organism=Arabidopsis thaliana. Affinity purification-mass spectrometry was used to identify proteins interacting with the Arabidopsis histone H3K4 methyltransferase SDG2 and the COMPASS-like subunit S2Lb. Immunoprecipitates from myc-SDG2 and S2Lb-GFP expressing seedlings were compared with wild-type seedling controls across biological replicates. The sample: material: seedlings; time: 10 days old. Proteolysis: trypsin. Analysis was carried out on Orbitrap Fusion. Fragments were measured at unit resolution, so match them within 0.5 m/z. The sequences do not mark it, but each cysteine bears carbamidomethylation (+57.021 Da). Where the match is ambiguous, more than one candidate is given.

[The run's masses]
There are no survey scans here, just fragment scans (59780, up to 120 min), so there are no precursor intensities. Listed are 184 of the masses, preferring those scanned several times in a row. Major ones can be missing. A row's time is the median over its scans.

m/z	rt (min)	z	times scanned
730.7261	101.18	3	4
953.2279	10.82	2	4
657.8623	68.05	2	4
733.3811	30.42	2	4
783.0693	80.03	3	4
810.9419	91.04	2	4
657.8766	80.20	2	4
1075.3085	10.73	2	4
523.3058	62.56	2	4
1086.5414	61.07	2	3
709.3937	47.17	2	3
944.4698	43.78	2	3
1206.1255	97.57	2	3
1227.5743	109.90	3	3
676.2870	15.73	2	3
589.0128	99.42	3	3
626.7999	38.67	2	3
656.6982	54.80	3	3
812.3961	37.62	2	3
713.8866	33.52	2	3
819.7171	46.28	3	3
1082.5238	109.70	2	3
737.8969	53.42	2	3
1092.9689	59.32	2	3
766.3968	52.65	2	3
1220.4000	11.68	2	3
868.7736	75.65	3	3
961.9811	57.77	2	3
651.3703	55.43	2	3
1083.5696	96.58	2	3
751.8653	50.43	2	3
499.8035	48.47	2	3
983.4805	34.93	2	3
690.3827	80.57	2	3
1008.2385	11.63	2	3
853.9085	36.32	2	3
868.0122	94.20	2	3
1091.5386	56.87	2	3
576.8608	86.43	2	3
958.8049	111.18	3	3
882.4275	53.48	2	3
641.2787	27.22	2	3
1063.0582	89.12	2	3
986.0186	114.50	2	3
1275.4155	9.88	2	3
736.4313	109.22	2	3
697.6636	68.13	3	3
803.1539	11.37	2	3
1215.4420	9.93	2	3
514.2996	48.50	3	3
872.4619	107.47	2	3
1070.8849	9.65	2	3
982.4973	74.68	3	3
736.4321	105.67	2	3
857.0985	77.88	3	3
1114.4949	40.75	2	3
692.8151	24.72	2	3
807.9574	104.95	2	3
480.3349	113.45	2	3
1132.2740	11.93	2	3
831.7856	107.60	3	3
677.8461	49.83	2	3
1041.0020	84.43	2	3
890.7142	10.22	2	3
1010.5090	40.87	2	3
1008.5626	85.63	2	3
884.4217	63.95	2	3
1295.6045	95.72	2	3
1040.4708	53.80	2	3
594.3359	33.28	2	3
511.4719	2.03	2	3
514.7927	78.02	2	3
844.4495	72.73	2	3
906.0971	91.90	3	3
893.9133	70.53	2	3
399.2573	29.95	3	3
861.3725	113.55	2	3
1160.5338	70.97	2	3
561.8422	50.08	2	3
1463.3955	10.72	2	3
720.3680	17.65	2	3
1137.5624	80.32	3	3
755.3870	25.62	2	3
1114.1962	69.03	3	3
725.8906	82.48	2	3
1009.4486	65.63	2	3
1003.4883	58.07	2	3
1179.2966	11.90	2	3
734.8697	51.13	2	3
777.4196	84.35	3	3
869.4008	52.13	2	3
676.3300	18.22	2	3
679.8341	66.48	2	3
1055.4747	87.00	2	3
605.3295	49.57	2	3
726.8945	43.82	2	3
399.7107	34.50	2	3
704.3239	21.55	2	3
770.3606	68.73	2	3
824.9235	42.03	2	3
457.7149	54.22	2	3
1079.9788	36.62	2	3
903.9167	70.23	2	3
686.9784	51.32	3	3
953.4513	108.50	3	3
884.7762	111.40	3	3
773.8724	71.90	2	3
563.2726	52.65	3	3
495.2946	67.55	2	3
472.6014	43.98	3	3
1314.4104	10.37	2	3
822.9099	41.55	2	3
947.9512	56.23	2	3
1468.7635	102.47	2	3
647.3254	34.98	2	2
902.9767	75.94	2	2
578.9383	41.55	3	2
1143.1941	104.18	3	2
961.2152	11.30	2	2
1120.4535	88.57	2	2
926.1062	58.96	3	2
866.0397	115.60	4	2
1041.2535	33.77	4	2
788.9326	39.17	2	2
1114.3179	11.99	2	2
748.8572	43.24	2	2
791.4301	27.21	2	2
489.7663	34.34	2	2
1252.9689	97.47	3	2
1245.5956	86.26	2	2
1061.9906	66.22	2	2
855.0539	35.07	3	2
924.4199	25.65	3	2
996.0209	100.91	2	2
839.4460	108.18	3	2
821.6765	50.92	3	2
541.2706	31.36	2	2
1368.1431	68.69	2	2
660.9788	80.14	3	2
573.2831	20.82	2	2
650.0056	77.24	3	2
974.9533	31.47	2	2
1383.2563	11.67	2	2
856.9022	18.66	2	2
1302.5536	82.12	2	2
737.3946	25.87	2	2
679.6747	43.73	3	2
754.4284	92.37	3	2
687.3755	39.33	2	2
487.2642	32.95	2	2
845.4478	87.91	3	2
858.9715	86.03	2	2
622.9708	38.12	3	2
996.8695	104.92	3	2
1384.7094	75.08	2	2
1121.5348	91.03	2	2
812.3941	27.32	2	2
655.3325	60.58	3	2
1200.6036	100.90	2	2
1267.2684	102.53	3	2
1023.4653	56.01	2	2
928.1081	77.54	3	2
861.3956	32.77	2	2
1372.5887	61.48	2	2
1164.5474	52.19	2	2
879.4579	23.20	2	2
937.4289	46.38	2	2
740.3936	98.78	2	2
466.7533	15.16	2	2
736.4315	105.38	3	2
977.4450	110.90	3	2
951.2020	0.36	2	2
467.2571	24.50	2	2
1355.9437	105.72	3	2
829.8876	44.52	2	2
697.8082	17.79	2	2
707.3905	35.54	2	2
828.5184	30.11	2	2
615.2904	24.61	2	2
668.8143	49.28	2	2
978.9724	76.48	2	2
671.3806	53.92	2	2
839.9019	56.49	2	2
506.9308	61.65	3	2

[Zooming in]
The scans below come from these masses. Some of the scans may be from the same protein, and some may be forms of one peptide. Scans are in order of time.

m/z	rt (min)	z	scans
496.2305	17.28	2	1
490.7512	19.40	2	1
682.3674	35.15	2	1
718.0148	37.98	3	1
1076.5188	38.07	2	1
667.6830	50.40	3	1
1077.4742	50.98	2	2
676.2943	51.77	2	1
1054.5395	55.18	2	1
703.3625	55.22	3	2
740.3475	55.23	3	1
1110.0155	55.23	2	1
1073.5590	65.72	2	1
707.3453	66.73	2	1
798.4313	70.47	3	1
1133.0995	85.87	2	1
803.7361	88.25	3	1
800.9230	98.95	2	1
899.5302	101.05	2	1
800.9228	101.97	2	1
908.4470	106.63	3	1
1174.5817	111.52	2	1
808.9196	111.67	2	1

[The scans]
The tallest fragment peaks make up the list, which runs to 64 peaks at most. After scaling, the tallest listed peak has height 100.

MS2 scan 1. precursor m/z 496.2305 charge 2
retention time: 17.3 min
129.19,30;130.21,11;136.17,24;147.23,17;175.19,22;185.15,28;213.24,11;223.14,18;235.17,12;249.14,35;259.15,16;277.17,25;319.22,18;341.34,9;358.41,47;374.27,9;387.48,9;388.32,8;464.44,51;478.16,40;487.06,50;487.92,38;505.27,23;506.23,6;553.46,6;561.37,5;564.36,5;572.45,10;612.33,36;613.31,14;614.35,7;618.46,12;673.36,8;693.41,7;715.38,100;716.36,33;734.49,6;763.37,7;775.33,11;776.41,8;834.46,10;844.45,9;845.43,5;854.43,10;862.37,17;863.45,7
Putative peptide: M(ox)EPLADGSR - almost certain, 99%
From: Glutamate synthase 1 [NADH], chloroplastic (GLT1, Q9LV03)
Peak annotations:
- 175.19: y1+
- 249.14: a2+
- 259.15: b2-H2O+
- 277.17: b2+
- 319.22: y3+
- 358.41: y7++
- 374.27: b3+
- 487.06: parent-H2O++
- 505.27: y5+
- 506.23: y5+ isotope
- 618.46: y6+
- 673.36: b6+
- 715.38: y7+
- 716.36: y7+ isotope
- 844.45: y8+
- 845.43: y8+ isotope

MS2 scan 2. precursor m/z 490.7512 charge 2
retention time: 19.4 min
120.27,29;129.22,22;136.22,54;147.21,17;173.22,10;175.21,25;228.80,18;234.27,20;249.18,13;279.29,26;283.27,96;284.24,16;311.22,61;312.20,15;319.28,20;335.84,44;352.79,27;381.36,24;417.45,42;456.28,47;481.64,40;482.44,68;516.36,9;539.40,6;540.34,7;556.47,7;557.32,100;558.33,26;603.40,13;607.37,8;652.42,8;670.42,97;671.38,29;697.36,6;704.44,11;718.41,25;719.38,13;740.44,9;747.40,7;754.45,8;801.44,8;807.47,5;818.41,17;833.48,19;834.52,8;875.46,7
Putative peptide: FYITHSGR - almost certain, 99%
From: Glutamate synthase 1 [NADH], chloroplastic (GLT1, Q9LV03)
Peak annotations:
- 136.22: imm. Y
- 175.21: y1+
- 228.80: y4++
- 279.29: y5++
- 283.27: a2+
- 311.22: b2+
- 319.28: y3+
- 335.84: y6++
- 417.45: y7++
- 456.28: y4+
- 481.64: parent-H2O++
- 539.40: y5-H2O+
- 540.34: y5-NH3+
- 557.32: y5+
- 558.33: y5+ isotope
- 652.42: y6-H2O+
- 670.42: y6+
- 671.38: y6+ isotope
- 833.48: y7+
- 834.52: y7+ isotope

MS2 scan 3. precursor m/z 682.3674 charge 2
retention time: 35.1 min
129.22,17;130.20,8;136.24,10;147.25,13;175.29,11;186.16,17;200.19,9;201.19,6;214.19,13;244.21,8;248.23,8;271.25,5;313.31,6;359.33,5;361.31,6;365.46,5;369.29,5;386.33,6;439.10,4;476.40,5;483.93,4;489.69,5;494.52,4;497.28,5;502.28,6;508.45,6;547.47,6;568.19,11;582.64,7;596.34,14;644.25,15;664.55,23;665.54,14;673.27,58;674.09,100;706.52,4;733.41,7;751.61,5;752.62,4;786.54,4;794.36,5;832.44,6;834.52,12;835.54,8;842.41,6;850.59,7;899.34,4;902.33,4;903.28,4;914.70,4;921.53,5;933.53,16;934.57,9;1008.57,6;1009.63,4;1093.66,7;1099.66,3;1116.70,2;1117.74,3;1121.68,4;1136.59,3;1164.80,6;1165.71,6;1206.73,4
Putative peptide: QAADQVDKFLTK - almost certain, 99%
From: Glutamate synthase 1 [NADH], chloroplastic (GLT1, Q9LV03)
Peak annotations:
- 129.22: y1-H2O+
- 147.25: y1+
- 200.19: b2+
- 248.23: y2+
- 271.25: b3+
- 361.31: y3+
- 369.29: b4-NH3+
- 386.33: b4+
- 497.28: b5-NH3+
- 508.45: y4+
- 547.47: y9++
- 596.34: b6-NH3+
- 673.27: parent-H2O++
- 733.41: y6-H2O+
- 751.61: y6+
- 850.59: y7+
- 1093.66: y9+
- 1099.66: b10-NH3+
- 1116.70: b10+
- 1164.80: y10+
- 1165.71: y10+ isotope

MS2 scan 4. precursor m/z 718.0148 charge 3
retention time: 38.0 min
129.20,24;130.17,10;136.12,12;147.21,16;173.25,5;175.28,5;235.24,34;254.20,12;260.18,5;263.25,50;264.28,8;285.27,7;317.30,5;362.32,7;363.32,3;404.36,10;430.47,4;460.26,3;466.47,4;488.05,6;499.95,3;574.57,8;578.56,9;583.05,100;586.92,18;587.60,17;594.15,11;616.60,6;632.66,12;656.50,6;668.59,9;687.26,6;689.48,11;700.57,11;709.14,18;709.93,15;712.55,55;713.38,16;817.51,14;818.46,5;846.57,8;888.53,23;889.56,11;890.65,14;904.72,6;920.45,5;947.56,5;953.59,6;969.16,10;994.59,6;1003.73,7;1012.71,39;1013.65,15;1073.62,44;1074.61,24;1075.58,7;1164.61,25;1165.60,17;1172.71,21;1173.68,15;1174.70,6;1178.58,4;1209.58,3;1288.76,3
Putative peptide: KSEETESEEEKETWGLLK - almost certain, 99%
From: Protein transport protein SEC31 homolog B (SEC31B, Q8L611)
Peak annotations:
- 129.20: y1-H2O+
- 147.21: y1+
- 173.25: b3++
- 260.18: y2+
- 317.30: a3+
- 488.05: y8++
- 594.15: b15+++
- 687.26: b6-NH3+
- 846.57: y7+
- 890.65: b15++
- 904.72: y15++
- 920.45: b8+
- 969.16: y16++
- 994.59: b17-H2O++
- 1012.71: y17++
- 1178.58: b10+

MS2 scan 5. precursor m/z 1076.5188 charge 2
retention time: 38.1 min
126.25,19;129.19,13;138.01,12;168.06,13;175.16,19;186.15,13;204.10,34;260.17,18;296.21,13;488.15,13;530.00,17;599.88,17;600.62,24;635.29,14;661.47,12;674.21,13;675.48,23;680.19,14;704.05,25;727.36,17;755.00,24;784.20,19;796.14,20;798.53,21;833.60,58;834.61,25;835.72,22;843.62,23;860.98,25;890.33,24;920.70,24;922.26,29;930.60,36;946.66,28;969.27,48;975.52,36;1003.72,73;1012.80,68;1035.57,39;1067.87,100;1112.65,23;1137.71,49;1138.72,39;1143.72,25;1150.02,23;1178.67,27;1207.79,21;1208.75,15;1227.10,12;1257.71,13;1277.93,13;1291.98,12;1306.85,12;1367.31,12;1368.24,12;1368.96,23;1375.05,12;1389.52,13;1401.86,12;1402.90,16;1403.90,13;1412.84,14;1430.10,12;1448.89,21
Same neutral mass as scan 4, at another charge and at about the same time. Shared peaks include scan 4's b8+, b10+, y2+, y16++ and y17++.
Putative peptide: KSEETESEEEKETWGLLK - almost certain, 99%
From: Protein transport protein SEC31 homolog B (SEC31B, Q8L611)
Peak annotations:
- 129.19: y1-H2O+
- 260.17: y2+
- 920.70: b8+
- 969.27: y16++
- 1003.72: b17++ or y17-H2O++
- 1012.80: y17++
- 1067.87: parent-H2O++
- 1178.67: b10+
- 1306.85: b11+
- 1448.89: y12+

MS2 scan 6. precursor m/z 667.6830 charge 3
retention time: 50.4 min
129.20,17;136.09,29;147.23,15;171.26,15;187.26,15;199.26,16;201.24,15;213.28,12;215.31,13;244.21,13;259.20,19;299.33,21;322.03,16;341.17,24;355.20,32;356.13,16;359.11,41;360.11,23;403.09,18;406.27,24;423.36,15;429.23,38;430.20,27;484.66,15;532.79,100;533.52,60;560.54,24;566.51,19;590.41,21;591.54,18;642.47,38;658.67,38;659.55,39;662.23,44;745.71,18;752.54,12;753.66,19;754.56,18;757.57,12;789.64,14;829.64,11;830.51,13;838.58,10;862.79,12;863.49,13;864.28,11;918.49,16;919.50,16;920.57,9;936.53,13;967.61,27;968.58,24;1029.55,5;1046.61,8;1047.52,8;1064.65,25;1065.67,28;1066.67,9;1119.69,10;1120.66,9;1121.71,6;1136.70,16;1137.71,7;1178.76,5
Putative peptide: QM(ox)FAQVTNPPIDPIREK with an M+1 precursor - almost certain, 98%
From: Glutamate synthase 1 [NADH], chloroplastic (GLT1, Q9LV03)
Peak annotations:
- 129.20: y1-H2O+
- 147.23: y1+
- 259.20: y2-NH3+ or b2-NH3+
- 322.03: y5++
- 406.27: b3-NH3+
- 423.36: b3+
- 484.66: y8++
- 532.79: y9++
- 642.47: y5+
- 757.57: y6+
- 789.64: y14++
- 918.49: b8-H2O+ or b16-H2O++
- 936.53: b8+ or y16++
- 967.61: y8+
- 1046.61: y9-H2O+
- 1064.65: y9+
- 1178.76: y10+

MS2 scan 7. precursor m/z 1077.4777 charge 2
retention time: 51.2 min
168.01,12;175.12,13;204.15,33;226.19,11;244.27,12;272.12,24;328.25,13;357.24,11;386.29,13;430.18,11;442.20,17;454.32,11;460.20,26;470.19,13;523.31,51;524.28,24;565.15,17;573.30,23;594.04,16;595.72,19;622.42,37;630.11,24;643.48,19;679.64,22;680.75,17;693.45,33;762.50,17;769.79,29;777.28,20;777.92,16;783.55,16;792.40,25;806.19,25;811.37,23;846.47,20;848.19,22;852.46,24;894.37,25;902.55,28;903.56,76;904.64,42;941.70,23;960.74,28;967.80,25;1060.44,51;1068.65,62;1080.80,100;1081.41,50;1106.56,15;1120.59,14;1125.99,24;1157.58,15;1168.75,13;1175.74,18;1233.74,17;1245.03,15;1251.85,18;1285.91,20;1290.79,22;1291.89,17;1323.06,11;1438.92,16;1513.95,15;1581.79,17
Putative peptide: DGSEALGSM(ox)GNDTPLAVM(ox)SNR - almost certain, 99%
From: Glutamate synthase 1 [NADH], chloroplastic (GLT1, Q9LV03)
Peak annotations:
- 175.12: y1+
- 272.12: y2-NH3+
- 442.20: b5-H2O+
- 460.20: b5+
- 523.31: y4+
- 524.28: y4+ isotope
- 573.30: b6+
- 622.42: y5+
- 693.45: y6+
- 846.47: b9-H2O+
- 848.19: y16++
- 903.56: y8+
- 904.64: y8+ isotope
- 1068.65: parent-H2O++
- 1233.74: y11+
- 1290.79: y12+
- 1291.89: y12+ isotope
- 1581.79: y15+

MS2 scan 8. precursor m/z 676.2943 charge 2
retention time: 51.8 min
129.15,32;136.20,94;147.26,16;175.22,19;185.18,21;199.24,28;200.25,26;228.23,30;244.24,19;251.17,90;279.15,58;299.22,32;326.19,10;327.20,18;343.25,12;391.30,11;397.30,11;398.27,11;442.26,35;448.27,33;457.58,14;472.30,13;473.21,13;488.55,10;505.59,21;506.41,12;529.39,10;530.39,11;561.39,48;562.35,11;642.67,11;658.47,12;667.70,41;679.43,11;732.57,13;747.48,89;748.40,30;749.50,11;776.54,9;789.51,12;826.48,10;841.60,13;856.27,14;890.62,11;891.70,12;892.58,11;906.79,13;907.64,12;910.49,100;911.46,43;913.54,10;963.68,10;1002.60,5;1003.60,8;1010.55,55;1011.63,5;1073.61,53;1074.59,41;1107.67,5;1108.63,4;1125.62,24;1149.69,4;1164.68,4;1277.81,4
Putative peptide: DYYYADLGSER - almost certain, 99%
From: Glutamate synthase 1 [NADH], chloroplastic (GLT1, Q9LV03)
Peak annotations:
- 136.20: imm. Y
- 175.22: y1+
- 251.17: a2+
- 279.15: b2+
- 391.30: y3+
- 442.26: b3+
- 448.27: y4+
- 561.39: y5+
- 562.35: y5+ isotope
- 658.47: y6-H2O+ or b5-H2O+
- 667.70: parent-H2O++
- 747.48: y7+
- 748.40: y7+ isotope
- 910.49: y8+
- 911.46: y8+ isotope
- 1073.61: y9+
- 1074.59: y9+ isotope
- 1149.69: a10+

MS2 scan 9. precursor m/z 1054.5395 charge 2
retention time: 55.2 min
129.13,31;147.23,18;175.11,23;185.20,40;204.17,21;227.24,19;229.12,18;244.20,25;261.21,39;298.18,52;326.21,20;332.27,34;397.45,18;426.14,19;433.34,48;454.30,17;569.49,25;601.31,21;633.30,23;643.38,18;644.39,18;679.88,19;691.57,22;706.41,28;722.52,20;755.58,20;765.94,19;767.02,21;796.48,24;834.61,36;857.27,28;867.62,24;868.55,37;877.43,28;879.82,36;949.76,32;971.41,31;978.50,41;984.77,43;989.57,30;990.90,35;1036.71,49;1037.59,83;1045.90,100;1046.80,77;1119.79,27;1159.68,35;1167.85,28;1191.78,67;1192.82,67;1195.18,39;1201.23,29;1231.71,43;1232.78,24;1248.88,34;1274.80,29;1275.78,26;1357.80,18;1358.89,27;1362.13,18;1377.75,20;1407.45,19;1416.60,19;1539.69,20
Putative peptide: ALIVGDYKEAVDQCITANK - almost certain, 99%
From: Protein transport protein SEC31 homolog B (SEC31B, Q8L611)
Peak annotations:
- 129.13: y1-H2O+
- 147.23: y1+
- 185.20: b2+
- 244.20: y2-NH3+
- 261.21: y2+
- 298.18: b3+
- 332.27: y3+
- 397.45: b4+
- 433.34: y4+
- 454.30: b5+
- 569.49: b6+
- 679.88: y12-H2O++
- 706.41: y6+
- 834.61: y7+
- 989.57: b9+
- 1045.90: parent-H2O++
- 1119.79: y10+
- 1159.68: b11+
- 1274.80: b12+
- 1275.78: b12+ isotope
- 1539.69: y13+

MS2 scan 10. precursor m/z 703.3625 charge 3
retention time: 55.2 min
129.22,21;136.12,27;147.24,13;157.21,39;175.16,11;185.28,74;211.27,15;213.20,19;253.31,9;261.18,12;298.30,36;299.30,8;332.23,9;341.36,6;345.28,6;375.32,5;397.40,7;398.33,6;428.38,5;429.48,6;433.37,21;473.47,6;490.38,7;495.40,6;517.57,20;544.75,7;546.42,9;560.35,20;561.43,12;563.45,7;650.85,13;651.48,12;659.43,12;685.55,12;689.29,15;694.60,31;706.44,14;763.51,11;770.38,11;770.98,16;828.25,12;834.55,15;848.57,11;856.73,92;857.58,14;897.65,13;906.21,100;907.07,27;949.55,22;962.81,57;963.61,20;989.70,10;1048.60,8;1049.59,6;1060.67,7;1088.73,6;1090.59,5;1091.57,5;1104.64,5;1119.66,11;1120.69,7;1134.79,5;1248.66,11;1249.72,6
The same neutral mass as scan 9, at another charge and at about the same time. Recurring here: scan 9's b9+, y1+, y2+, y3+, y4+, y6+, y7+ and y10+.
Putative peptide: ALIVGDYKEAVDQCITANK - almost certain, 99%
From: Protein transport protein SEC31 homolog B (SEC31B, Q8L611)
Peak annotations:
- 129.22: y1-H2O+
- 136.12: imm. Y
- 147.24: y1+
- 157.21: a2+
- 185.28: b2+
- 261.18: y2+
- 298.30: b3+
- 332.23: y3+
- 397.40: b4+
- 433.37: y4+
- 495.40: b9++
- 546.42: y5+
- 560.35: y10++
- 689.29: y12++
- 706.44: y6+
- 770.38: y13++
- 828.25: y14++
- 834.55: y7+
- 856.73: y15++
- 906.21: y16++
- 949.55: y8+
- 962.81: y17++
- 989.70: b9+
- 1048.60: y9+
- 1049.59: y9+ isotope
- 1060.67: b10+
- 1119.66: y10+
- 1120.69: y10+ isotope
- 1248.66: y11+
- 1249.72: y11+ isotope

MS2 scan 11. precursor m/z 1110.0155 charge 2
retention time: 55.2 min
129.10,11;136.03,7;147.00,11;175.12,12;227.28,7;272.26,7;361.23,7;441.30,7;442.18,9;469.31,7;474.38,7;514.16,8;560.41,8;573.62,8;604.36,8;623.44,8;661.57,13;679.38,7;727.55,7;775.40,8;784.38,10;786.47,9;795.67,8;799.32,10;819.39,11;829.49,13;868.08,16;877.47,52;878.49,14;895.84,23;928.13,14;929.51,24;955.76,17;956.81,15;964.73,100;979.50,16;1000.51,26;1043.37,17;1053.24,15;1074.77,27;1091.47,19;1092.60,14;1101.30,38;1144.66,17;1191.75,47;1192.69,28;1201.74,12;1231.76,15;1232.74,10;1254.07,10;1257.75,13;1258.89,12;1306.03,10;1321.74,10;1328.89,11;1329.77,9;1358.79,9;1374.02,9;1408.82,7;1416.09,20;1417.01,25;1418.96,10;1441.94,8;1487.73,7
Putative peptide: GYAPGSAEASALTNPGNYHWR - almost certain, 99%
From: Glutamate synthase 1 [NADH], chloroplastic (GLT1, Q9LV03)
Peak annotations:
- 136.03: imm. Y
- 175.12: y1+
- 604.36: b7+
- 661.57: y4+
- 775.40: y5+
- 786.47: b9-H2O+
- 929.51: y7+
- 955.76: y18-H2O++
- 964.73: y18++
- 1043.37: y8+
- 1101.30: parent-H2O++
- 1144.66: y9+
- 1257.75: y10+
- 1258.89: y10+ isotope
- 1328.89: y11+
- 1329.77: y11+ isotope

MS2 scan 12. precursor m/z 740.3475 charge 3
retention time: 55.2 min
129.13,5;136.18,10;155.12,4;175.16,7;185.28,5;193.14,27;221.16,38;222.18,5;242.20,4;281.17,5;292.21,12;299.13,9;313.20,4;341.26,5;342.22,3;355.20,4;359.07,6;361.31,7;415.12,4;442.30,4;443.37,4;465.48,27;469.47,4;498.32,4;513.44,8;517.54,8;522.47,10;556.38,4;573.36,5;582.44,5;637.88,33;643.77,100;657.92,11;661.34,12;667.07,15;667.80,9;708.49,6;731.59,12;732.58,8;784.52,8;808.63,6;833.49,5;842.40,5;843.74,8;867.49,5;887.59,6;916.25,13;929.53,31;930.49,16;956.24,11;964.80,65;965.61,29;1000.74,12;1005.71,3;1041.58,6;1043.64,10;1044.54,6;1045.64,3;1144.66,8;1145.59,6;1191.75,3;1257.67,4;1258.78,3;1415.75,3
Same neutral mass as scan 11, at another charge and at about the same time. Shared peaks include scan 11's y1+, y4+, y7+, y8+, y9+, y10+ and y18++.
Putative peptide: GYAPGSAEASALTNPGNYHWR - almost certain, 99%
From: Glutamate synthase 1 [NADH], chloroplastic (GLT1, Q9LV03)
Peak annotations:
- 136.18: imm. Y
- 175.16: y1+
- 193.14: a2+
- 221.16: b2+
- 292.21: b3+
- 361.31: y2+
- 465.48: y7++
- 498.32: y3+
- 522.47: y8++
- 643.77: y18+++
- 661.34: y4+
- 667.07: y19+++
- 708.49: y12++
- 808.63: y14++
- 887.59: y16++
- 916.25: y17++
- 929.53: y7+
- 930.49: y7+ isotope
- 964.80: y18++
- 1043.64: y8+
- 1044.54: y8+ isotope
- 1144.66: y9+
- 1145.59: y9+ isotope
- 1257.67: y10+
- 1258.78: y10+ isotope
- 1415.75: y12+

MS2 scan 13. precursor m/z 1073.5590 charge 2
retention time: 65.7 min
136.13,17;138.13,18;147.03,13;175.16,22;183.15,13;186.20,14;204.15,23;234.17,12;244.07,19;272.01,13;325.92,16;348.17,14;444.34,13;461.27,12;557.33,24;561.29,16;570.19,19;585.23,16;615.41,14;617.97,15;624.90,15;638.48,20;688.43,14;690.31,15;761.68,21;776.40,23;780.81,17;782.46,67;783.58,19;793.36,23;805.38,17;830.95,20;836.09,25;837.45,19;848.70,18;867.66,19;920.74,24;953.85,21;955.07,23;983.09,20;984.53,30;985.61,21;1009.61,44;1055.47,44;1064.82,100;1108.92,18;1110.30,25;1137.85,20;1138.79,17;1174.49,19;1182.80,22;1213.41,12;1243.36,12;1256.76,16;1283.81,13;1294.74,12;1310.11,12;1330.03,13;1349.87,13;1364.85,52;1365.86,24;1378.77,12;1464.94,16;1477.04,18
Putative peptide: HGCTNIVNLELLPQPPSTR - highly likely, 90%
From: Glutamate synthase 1 [NADH], chloroplastic (GLT1, Q9LV03)
Peak annotations:
- 175.16: y1+
- 557.33: y5+
- 782.46: y7+ or b7+
- 1009.61: b9+
- 1064.82: parent-H2O++
- 1137.85: y10+
- 1138.79: y10+ isotope
- 1364.85: y12+
- 1365.86: y12+ isotope

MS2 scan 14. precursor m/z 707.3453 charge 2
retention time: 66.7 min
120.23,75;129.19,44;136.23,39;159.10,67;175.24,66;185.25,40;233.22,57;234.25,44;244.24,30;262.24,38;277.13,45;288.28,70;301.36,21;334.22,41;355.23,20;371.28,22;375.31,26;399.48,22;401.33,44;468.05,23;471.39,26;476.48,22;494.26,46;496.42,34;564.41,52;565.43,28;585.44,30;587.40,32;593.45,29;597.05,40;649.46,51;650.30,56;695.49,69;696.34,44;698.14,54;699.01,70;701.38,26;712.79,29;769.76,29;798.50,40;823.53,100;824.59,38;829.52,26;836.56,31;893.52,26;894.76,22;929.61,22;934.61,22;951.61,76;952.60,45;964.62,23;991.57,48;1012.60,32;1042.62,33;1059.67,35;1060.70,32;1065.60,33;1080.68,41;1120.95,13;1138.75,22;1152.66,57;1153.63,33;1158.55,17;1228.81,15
Putative peptide: ADFEQQMYILR - almost certain, 99%
From: Glutamate synthase 1 [NADH], chloroplastic (GLT1, Q9LV03)
Peak annotations:
- 120.23: imm. F
- 136.23: imm. Y
- 159.10: a2+
- 175.24: y1+
- 288.28: y2+
- 334.22: b3+
- 401.33: y3+
- 476.48: y7++
- 564.41: y4+
- 695.49: y5+
- 698.14: parent-H2O++
- 701.38: b6-H2O+
- 823.53: y6+
- 824.59: y6+ isotope
- 934.61: y7-NH3+
- 951.61: y7+
- 952.60: y7+ isotope
- 1080.68: y8+

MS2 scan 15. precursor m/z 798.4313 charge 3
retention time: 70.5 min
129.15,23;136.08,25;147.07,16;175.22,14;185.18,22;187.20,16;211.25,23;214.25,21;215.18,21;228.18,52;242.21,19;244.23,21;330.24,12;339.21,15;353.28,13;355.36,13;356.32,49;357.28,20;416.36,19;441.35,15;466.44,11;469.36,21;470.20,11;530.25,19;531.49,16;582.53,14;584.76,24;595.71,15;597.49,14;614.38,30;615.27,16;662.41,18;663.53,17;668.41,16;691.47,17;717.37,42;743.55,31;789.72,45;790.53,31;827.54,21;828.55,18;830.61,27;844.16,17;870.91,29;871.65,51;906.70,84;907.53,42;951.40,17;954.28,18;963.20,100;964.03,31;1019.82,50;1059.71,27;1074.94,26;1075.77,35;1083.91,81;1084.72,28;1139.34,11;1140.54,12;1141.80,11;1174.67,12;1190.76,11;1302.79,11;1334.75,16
Putative peptide: VQQILASTSYNGTTVIWDLRK - almost certain, 99%
From: Protein transport protein SEC31 homolog B (SEC31B, Q8L611)
Peak annotations:
- 129.15: y1-H2O+
- 136.08: imm. Y
- 147.07: y1+
- 211.25: b2-NH3+
- 228.18: b2+
- 339.21: b3-NH3+
- 356.32: b3+
- 416.36: y3+
- 441.35: a4+
- 469.36: b4+
- 582.53: b5+
- 717.37: y5+
- 827.54: y14++
- 830.61: y6+
- 870.91: y15++
- 906.70: y16++
- 963.20: y17++
- 1019.82: y18++
- 1083.91: y19++
- 1302.79: y11+

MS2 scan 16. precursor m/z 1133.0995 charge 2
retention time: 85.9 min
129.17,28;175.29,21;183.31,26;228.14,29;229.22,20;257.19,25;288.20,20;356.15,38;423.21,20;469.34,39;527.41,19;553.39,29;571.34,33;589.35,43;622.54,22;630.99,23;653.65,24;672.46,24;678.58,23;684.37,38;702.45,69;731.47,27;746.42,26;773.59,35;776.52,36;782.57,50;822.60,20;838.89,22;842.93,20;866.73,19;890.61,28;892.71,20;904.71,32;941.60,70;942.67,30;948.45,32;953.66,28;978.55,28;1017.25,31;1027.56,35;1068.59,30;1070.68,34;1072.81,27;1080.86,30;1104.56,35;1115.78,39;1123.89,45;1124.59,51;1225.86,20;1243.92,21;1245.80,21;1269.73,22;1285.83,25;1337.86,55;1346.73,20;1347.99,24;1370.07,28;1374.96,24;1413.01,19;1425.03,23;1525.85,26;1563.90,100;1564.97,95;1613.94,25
Compared with scan 15, the neutral mass is about 128.09 Da lighter. Shared peaks include scan 15's b2+, b3+ and b4+. Shifted by that mass: that scan's y3+ to 288.20 (y2+ here), y5+ to 589.35 (y4+ here), y6+ to 702.45 (y5+ here).
Putative peptide: VQQILASTSYNGTTVIWDLR - almost certain, 99%
From: Protein transport protein SEC31 homolog B (SEC31B, Q8L611)
Peak annotations:
- 175.29: y1+
- 228.14: b2+
- 288.20: y2+
- 356.15: b3+
- 469.34: b4+
- 571.34: y4-H2O+
- 589.35: y4+
- 653.65: b6+
- 702.45: y5+
- 1124.59: parent-H2O++
- 1337.86: y11+
- 1346.73: b13-NH3+
- 1525.85: y13+
- 1563.90: b15+
- 1564.97: b15+ isotope

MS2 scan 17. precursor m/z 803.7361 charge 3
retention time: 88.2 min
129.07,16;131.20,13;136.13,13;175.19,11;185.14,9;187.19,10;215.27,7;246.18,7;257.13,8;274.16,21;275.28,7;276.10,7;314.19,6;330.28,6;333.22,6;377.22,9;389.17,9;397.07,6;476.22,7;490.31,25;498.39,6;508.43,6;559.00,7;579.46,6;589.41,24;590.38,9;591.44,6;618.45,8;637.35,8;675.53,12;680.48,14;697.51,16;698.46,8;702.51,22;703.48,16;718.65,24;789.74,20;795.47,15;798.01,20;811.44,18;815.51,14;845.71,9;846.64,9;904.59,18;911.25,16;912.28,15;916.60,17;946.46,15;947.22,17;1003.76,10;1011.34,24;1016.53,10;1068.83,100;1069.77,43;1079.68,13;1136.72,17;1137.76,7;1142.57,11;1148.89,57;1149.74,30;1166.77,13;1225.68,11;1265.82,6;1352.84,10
Putative peptide: ICDEANEAIKEGYTLLVLSDR - almost certain, 99%
From: Glutamate synthase 1 [NADH], chloroplastic (GLT1, Q9LV03)
Peak annotations:
- 136.13: imm. Y
- 175.19: y1+
- 246.18: a2+
- 274.16: b2+
- 377.22: y3+
- 389.17: b3+
- 490.31: y4+
- 589.41: y5+
- 590.38: y5+ isotope
- 637.35: b11++
- 697.51: y12++
- 702.51: y6+
- 789.74: y14++
- 815.51: y7+
- 911.25: y16++ or b16++
- 916.60: y8+
- 946.46: y17++
- 1011.34: y18++
- 1016.53: b9+
- 1068.83: y19++
- 1079.68: y9+
- 1136.72: y10+
- 1137.76: y10+ isotope
- 1148.89: y20++
- 1265.82: y11+

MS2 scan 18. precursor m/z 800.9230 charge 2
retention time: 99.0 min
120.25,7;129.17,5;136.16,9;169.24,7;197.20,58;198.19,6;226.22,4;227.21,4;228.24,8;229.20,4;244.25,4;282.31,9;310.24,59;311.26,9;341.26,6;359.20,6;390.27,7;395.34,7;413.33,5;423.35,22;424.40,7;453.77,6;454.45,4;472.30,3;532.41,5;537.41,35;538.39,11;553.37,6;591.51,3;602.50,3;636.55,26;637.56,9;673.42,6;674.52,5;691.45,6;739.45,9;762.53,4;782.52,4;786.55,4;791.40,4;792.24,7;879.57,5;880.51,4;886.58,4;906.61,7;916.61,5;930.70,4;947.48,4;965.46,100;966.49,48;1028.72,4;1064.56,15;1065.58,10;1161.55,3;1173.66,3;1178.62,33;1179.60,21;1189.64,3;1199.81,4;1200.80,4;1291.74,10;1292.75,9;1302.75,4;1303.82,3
Putative peptide: (+26)-IGIINVPEWYDAGK - highly likely, 90%
From: Chlorophyll a-b binding protein 4, chloroplastic (LHCA4, P27521)
Peak annotations:
- 129.17: y1-H2O+
- 136.16: imm. Y
- 169.24: a2+
- 197.20: b2+
- 282.31: a3+
- 310.24: b3+
- 390.27: y4+
- 395.34: a4+
- 423.35: b4+
- 424.40: b4+ isotope
- 537.41: b5+
- 538.39: b5+ isotope
- 553.37: y5+
- 636.55: b6+
- 637.56: b6+ isotope
- 739.45: y6+
- 947.48: y8-H2O+
- 965.46: y8+
- 966.49: y8+ isotope
- 1064.56: y9+
- 1065.58: y9+ isotope
- 1161.55: y10-NH3+
- 1178.62: y10+
- 1179.60: y10+ isotope
- 1291.74: y11+
- 1292.75: y11+ isotope

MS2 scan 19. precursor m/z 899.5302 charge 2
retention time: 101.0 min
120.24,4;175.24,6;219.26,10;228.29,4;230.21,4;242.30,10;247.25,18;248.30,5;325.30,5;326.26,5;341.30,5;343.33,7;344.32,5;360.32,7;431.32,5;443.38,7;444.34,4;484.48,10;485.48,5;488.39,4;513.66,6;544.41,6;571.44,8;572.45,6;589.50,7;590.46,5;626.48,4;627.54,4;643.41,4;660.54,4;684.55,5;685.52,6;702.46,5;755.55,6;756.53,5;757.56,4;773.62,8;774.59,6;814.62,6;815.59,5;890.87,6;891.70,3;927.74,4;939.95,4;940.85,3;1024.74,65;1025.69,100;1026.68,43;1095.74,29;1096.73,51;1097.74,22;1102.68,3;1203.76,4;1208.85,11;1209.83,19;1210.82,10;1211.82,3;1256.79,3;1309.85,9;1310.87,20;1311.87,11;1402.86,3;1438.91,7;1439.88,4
Putative peptide: NLLM(ox)TLASRQPIIRR - highly likely, 90%; alternatively FVIQTLAPLGCLPIVR with an M+1 precursor - less likely, 5%
More than one sequence is compatible with the scan.
From: Protein SWEETIE (SWEETIE, F4HRS2)
Peak annotations, assuming the first:
- 175.24: y1+
- 228.29: b2+
- 341.30: b3+
- 444.34: y3+
- 488.39: b4+
- 571.44: b5-H2O+
- 589.50: b5+
- 684.55: b6-H2O+
- 685.52: b6-NH3+
- 702.46: b6+
- 755.55: b7-H2O+
- 773.62: b7+
- 1025.69: y8+
- 1026.68: y8+ isotope
- 1096.73: y9+
- 1097.74: y9+ isotope
- 1209.83: y10+
- 1210.82: y10+ isotope
- 1310.87: y11+
- 1311.87: y11+ isotope

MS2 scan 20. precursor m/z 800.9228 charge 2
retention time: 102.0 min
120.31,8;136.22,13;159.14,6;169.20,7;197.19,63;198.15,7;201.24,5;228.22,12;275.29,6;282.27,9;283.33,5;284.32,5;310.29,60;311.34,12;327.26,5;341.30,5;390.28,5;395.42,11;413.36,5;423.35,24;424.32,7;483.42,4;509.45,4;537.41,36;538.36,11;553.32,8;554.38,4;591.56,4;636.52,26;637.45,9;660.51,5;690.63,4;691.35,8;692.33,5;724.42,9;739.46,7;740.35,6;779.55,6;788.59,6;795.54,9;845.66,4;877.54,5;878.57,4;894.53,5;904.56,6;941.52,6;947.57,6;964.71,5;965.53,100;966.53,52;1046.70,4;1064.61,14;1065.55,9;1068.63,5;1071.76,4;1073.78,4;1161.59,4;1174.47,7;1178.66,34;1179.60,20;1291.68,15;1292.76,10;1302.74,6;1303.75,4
Same precursor as scan 18, but 3 min later. Recurring here: scan 18's b6+, y4+, y5+, y6+, y8+, y9+, y10+ and y11+.
Putative peptide: (+26)-IGIINVPEWYDAGK - highly likely, 90%
From: Chlorophyll a-b binding protein 4, chloroplastic (LHCA4, P27521)
Peak annotations:
- 136.22: imm. Y
- 159.14: imm. W
- 169.20: a2+
- 197.19: b2+
- 275.29: y3+
- 282.27: a3+
- 310.29: b3+
- 390.28: y4+
- 395.42: a4+
- 423.35: b4+
- 424.32: b4+ isotope
- 483.42: y8++
- 509.45: a5+
- 537.41: b5+
- 538.36: b5+ isotope
- 553.32: y5+
- 636.52: b6+
- 637.45: b6+ isotope
- 739.46: y6+
- 845.66: b8-NH3+
- 947.57: y8-H2O+
- 965.53: y8+
- 966.53: y8+ isotope
- 1046.70: y9-H2O+
- 1064.61: y9+
- 1065.55: y9+ isotope
- 1161.59: y10-NH3+
- 1178.66: y10+
- 1179.60: y10+ isotope
- 1291.68: y11+
- 1292.76: y11+ isotope

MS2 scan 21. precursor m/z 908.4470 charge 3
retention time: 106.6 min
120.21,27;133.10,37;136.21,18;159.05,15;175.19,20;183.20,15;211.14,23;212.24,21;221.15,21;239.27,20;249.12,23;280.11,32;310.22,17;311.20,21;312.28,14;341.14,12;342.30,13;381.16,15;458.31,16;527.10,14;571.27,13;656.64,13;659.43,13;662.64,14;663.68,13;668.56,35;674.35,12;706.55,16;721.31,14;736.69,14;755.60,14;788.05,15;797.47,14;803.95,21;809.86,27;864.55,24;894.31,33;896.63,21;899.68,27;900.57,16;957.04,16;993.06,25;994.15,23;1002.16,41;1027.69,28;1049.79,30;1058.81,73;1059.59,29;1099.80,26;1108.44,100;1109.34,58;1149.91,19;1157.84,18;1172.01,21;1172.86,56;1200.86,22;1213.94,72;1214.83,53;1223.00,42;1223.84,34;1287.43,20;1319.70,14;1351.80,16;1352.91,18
Putative peptide: unknown

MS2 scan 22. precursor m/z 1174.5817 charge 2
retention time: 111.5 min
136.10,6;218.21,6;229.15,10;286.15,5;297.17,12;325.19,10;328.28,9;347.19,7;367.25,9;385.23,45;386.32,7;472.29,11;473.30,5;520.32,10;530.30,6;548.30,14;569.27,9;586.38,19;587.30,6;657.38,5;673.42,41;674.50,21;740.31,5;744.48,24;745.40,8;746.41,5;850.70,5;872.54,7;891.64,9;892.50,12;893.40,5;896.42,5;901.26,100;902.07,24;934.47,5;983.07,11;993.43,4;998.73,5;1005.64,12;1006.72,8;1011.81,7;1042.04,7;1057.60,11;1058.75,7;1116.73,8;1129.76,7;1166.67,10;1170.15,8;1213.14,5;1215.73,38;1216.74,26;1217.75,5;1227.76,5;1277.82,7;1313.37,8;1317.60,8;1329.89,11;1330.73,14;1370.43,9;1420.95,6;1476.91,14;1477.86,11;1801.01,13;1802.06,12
Putative peptide: (ac)-GEVGYPGGIFNPLNFAPTQEAK - more likely than not, 80%; alternatively other - less likely, 20%
From: Chlorophyll a-b binding protein 4, chloroplastic (LHCA4, P27521), if the peptide is right
Peak annotations:
- 136.10: imm. Y
- 218.21: y2+
- 229.15: b2+
- 328.28: b3+
- 347.19: y3+
- 367.25: b4-H2O+
- 385.23: b4+
- 386.32: b4+ isotope
- 520.32: a5+
- 530.30: b5-H2O+
- 548.30: b5+
- 673.42: y6+
- 674.50: y6+ isotope
- 744.48: y7+
- 745.40: y7+ isotope
- 872.54: b9+
- 891.64: y8+
- 901.26: y17++
- 1005.64: y9+
- 1006.72: y9+ isotope
- 1215.73: y11+
- 1216.74: y11+ isotope
- 1329.89: y12+
- 1476.91: y13+
- 1477.86: y13+ isotope
- 1801.01: y17+
- 1802.06: y17+ isotope

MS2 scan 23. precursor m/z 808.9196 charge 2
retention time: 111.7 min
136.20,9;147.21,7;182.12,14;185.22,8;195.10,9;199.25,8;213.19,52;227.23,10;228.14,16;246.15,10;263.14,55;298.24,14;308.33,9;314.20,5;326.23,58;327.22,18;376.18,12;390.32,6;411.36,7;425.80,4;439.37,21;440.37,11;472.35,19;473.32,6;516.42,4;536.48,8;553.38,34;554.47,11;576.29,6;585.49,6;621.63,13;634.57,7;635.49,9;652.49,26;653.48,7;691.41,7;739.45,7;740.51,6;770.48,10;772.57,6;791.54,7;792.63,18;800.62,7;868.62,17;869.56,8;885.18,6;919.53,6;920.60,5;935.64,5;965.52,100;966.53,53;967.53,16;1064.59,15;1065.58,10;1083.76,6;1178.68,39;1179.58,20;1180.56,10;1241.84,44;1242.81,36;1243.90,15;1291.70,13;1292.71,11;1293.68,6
Compared with scan 18, the neutral mass is about 15.99 Da heavier. The peaks in common include that scan's y4+, y6+, y8+, y9+, y10+ and y11+. Moved by the same mass: that scan's b2+ to 213.19, b3+ to 326.23, b4+ to 439.37, b6+ to 652.49.
Putative peptide: (ac)-IGIINVPEWYDAGK - more likely than not, 70%; alternatively other - less likely, 30%
From: Chlorophyll a-b binding protein 4, chloroplastic (LHCA4, P27521), if the peptide is right
Peak annotations:
- 136.20: imm. Y
- 147.21: y1+
- 185.22: a2+
- 195.10: b2-H2O+
- 213.19: b2+
- 298.24: a3+
- 308.33: b3-H2O+
- 326.23: b3+
- 390.32: y4+
- 411.36: a4+
- 425.80: y7-H2O++
- 439.37: b4+
- 536.48: b5-NH3+
- 553.38: y5+ or b5+
- 634.57: b6-H2O+
- 635.49: b6-NH3+
- 652.49: b6+
- 653.48: b6+ isotope
- 739.45: y6+
- 868.62: y7+
- 869.56: y7+ isotope
- 965.52: y8+
- 966.53: y8+ isotope
- 1064.59: y9+
- 1065.58: y9+ isotope
- 1178.68: y10+
- 1179.58: y10+ isotope
- 1291.70: y11+
- 1292.71: y11+ isotope

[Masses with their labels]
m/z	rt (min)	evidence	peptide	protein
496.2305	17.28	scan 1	M(ox)EPLADGSR	GLT1
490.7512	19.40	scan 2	FYITHSGR	GLT1
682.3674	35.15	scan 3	QAADQVDKFLTK	GLT1
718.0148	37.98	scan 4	KSEETESEEEKETWGLLK	SEC31B
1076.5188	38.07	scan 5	KSEETESEEEKETWGLLK	SEC31B
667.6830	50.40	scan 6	QM(ox)FAQVTNPPIDPIREK with an M+1 precursor	GLT1
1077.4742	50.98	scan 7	DGSEALGSM(ox)GNDTPLAVM(ox)SNR	GLT1
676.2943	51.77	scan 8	DYYYADLGSER	GLT1
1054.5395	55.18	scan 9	ALIVGDYKEAVDQCITANK	SEC31B
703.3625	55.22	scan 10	ALIVGDYKEAVDQCITANK	SEC31B
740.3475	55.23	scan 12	GYAPGSAEASALTNPGNYHWR	GLT1
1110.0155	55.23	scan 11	GYAPGSAEASALTNPGNYHWR	GLT1
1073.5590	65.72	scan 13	HGCTNIVNLELLPQPPSTR	GLT1
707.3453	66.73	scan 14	ADFEQQMYILR	GLT1
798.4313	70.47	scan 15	VQQILASTSYNGTTVIWDLRK	SEC31B
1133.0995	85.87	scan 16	VQQILASTSYNGTTVIWDLR	SEC31B
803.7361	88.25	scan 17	ICDEANEAIKEGYTLLVLSDR	GLT1
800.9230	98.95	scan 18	(+26)-IGIINVPEWYDAGK	LHCA4
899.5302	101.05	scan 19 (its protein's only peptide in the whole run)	NLLM(ox)TLASRQPIIRR	SWEETIE (rests on one peptide)
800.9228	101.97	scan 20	(+26)-IGIINVPEWYDAGK	LHCA4
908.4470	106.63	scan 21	unlabelled	-
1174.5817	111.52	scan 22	(ac)-GEVGYPGGIFNPLNFAPTQEAK (uncertain)	LHCA4, if the peptide is right
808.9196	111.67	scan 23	(ac)-IGIINVPEWYDAGK (uncertain)	LHCA4, if the peptide is right

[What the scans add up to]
- Scans 1, 2, 3, 6, 7, 8, 11, 12, 13, 14 and 17: 10 peptides of Glutamate synthase 1 [NADH], chloroplastic (GLT1, Q9LV03). These scans cover residues 257-267, 311-321, 480-487, 614-634, 644-660, 734-754, 921-941, 1054-1062, 2010-2028 and 2174-2185 of its 2208 residues.
- Scans 4, 5, 9, 10, 15 and 16: 4 peptides of Protein transport protein SEC31 homolog B (SEC31B, Q8L611). These scans cover residues 184-204, 430-447 and 571-589 of its 1104 residues.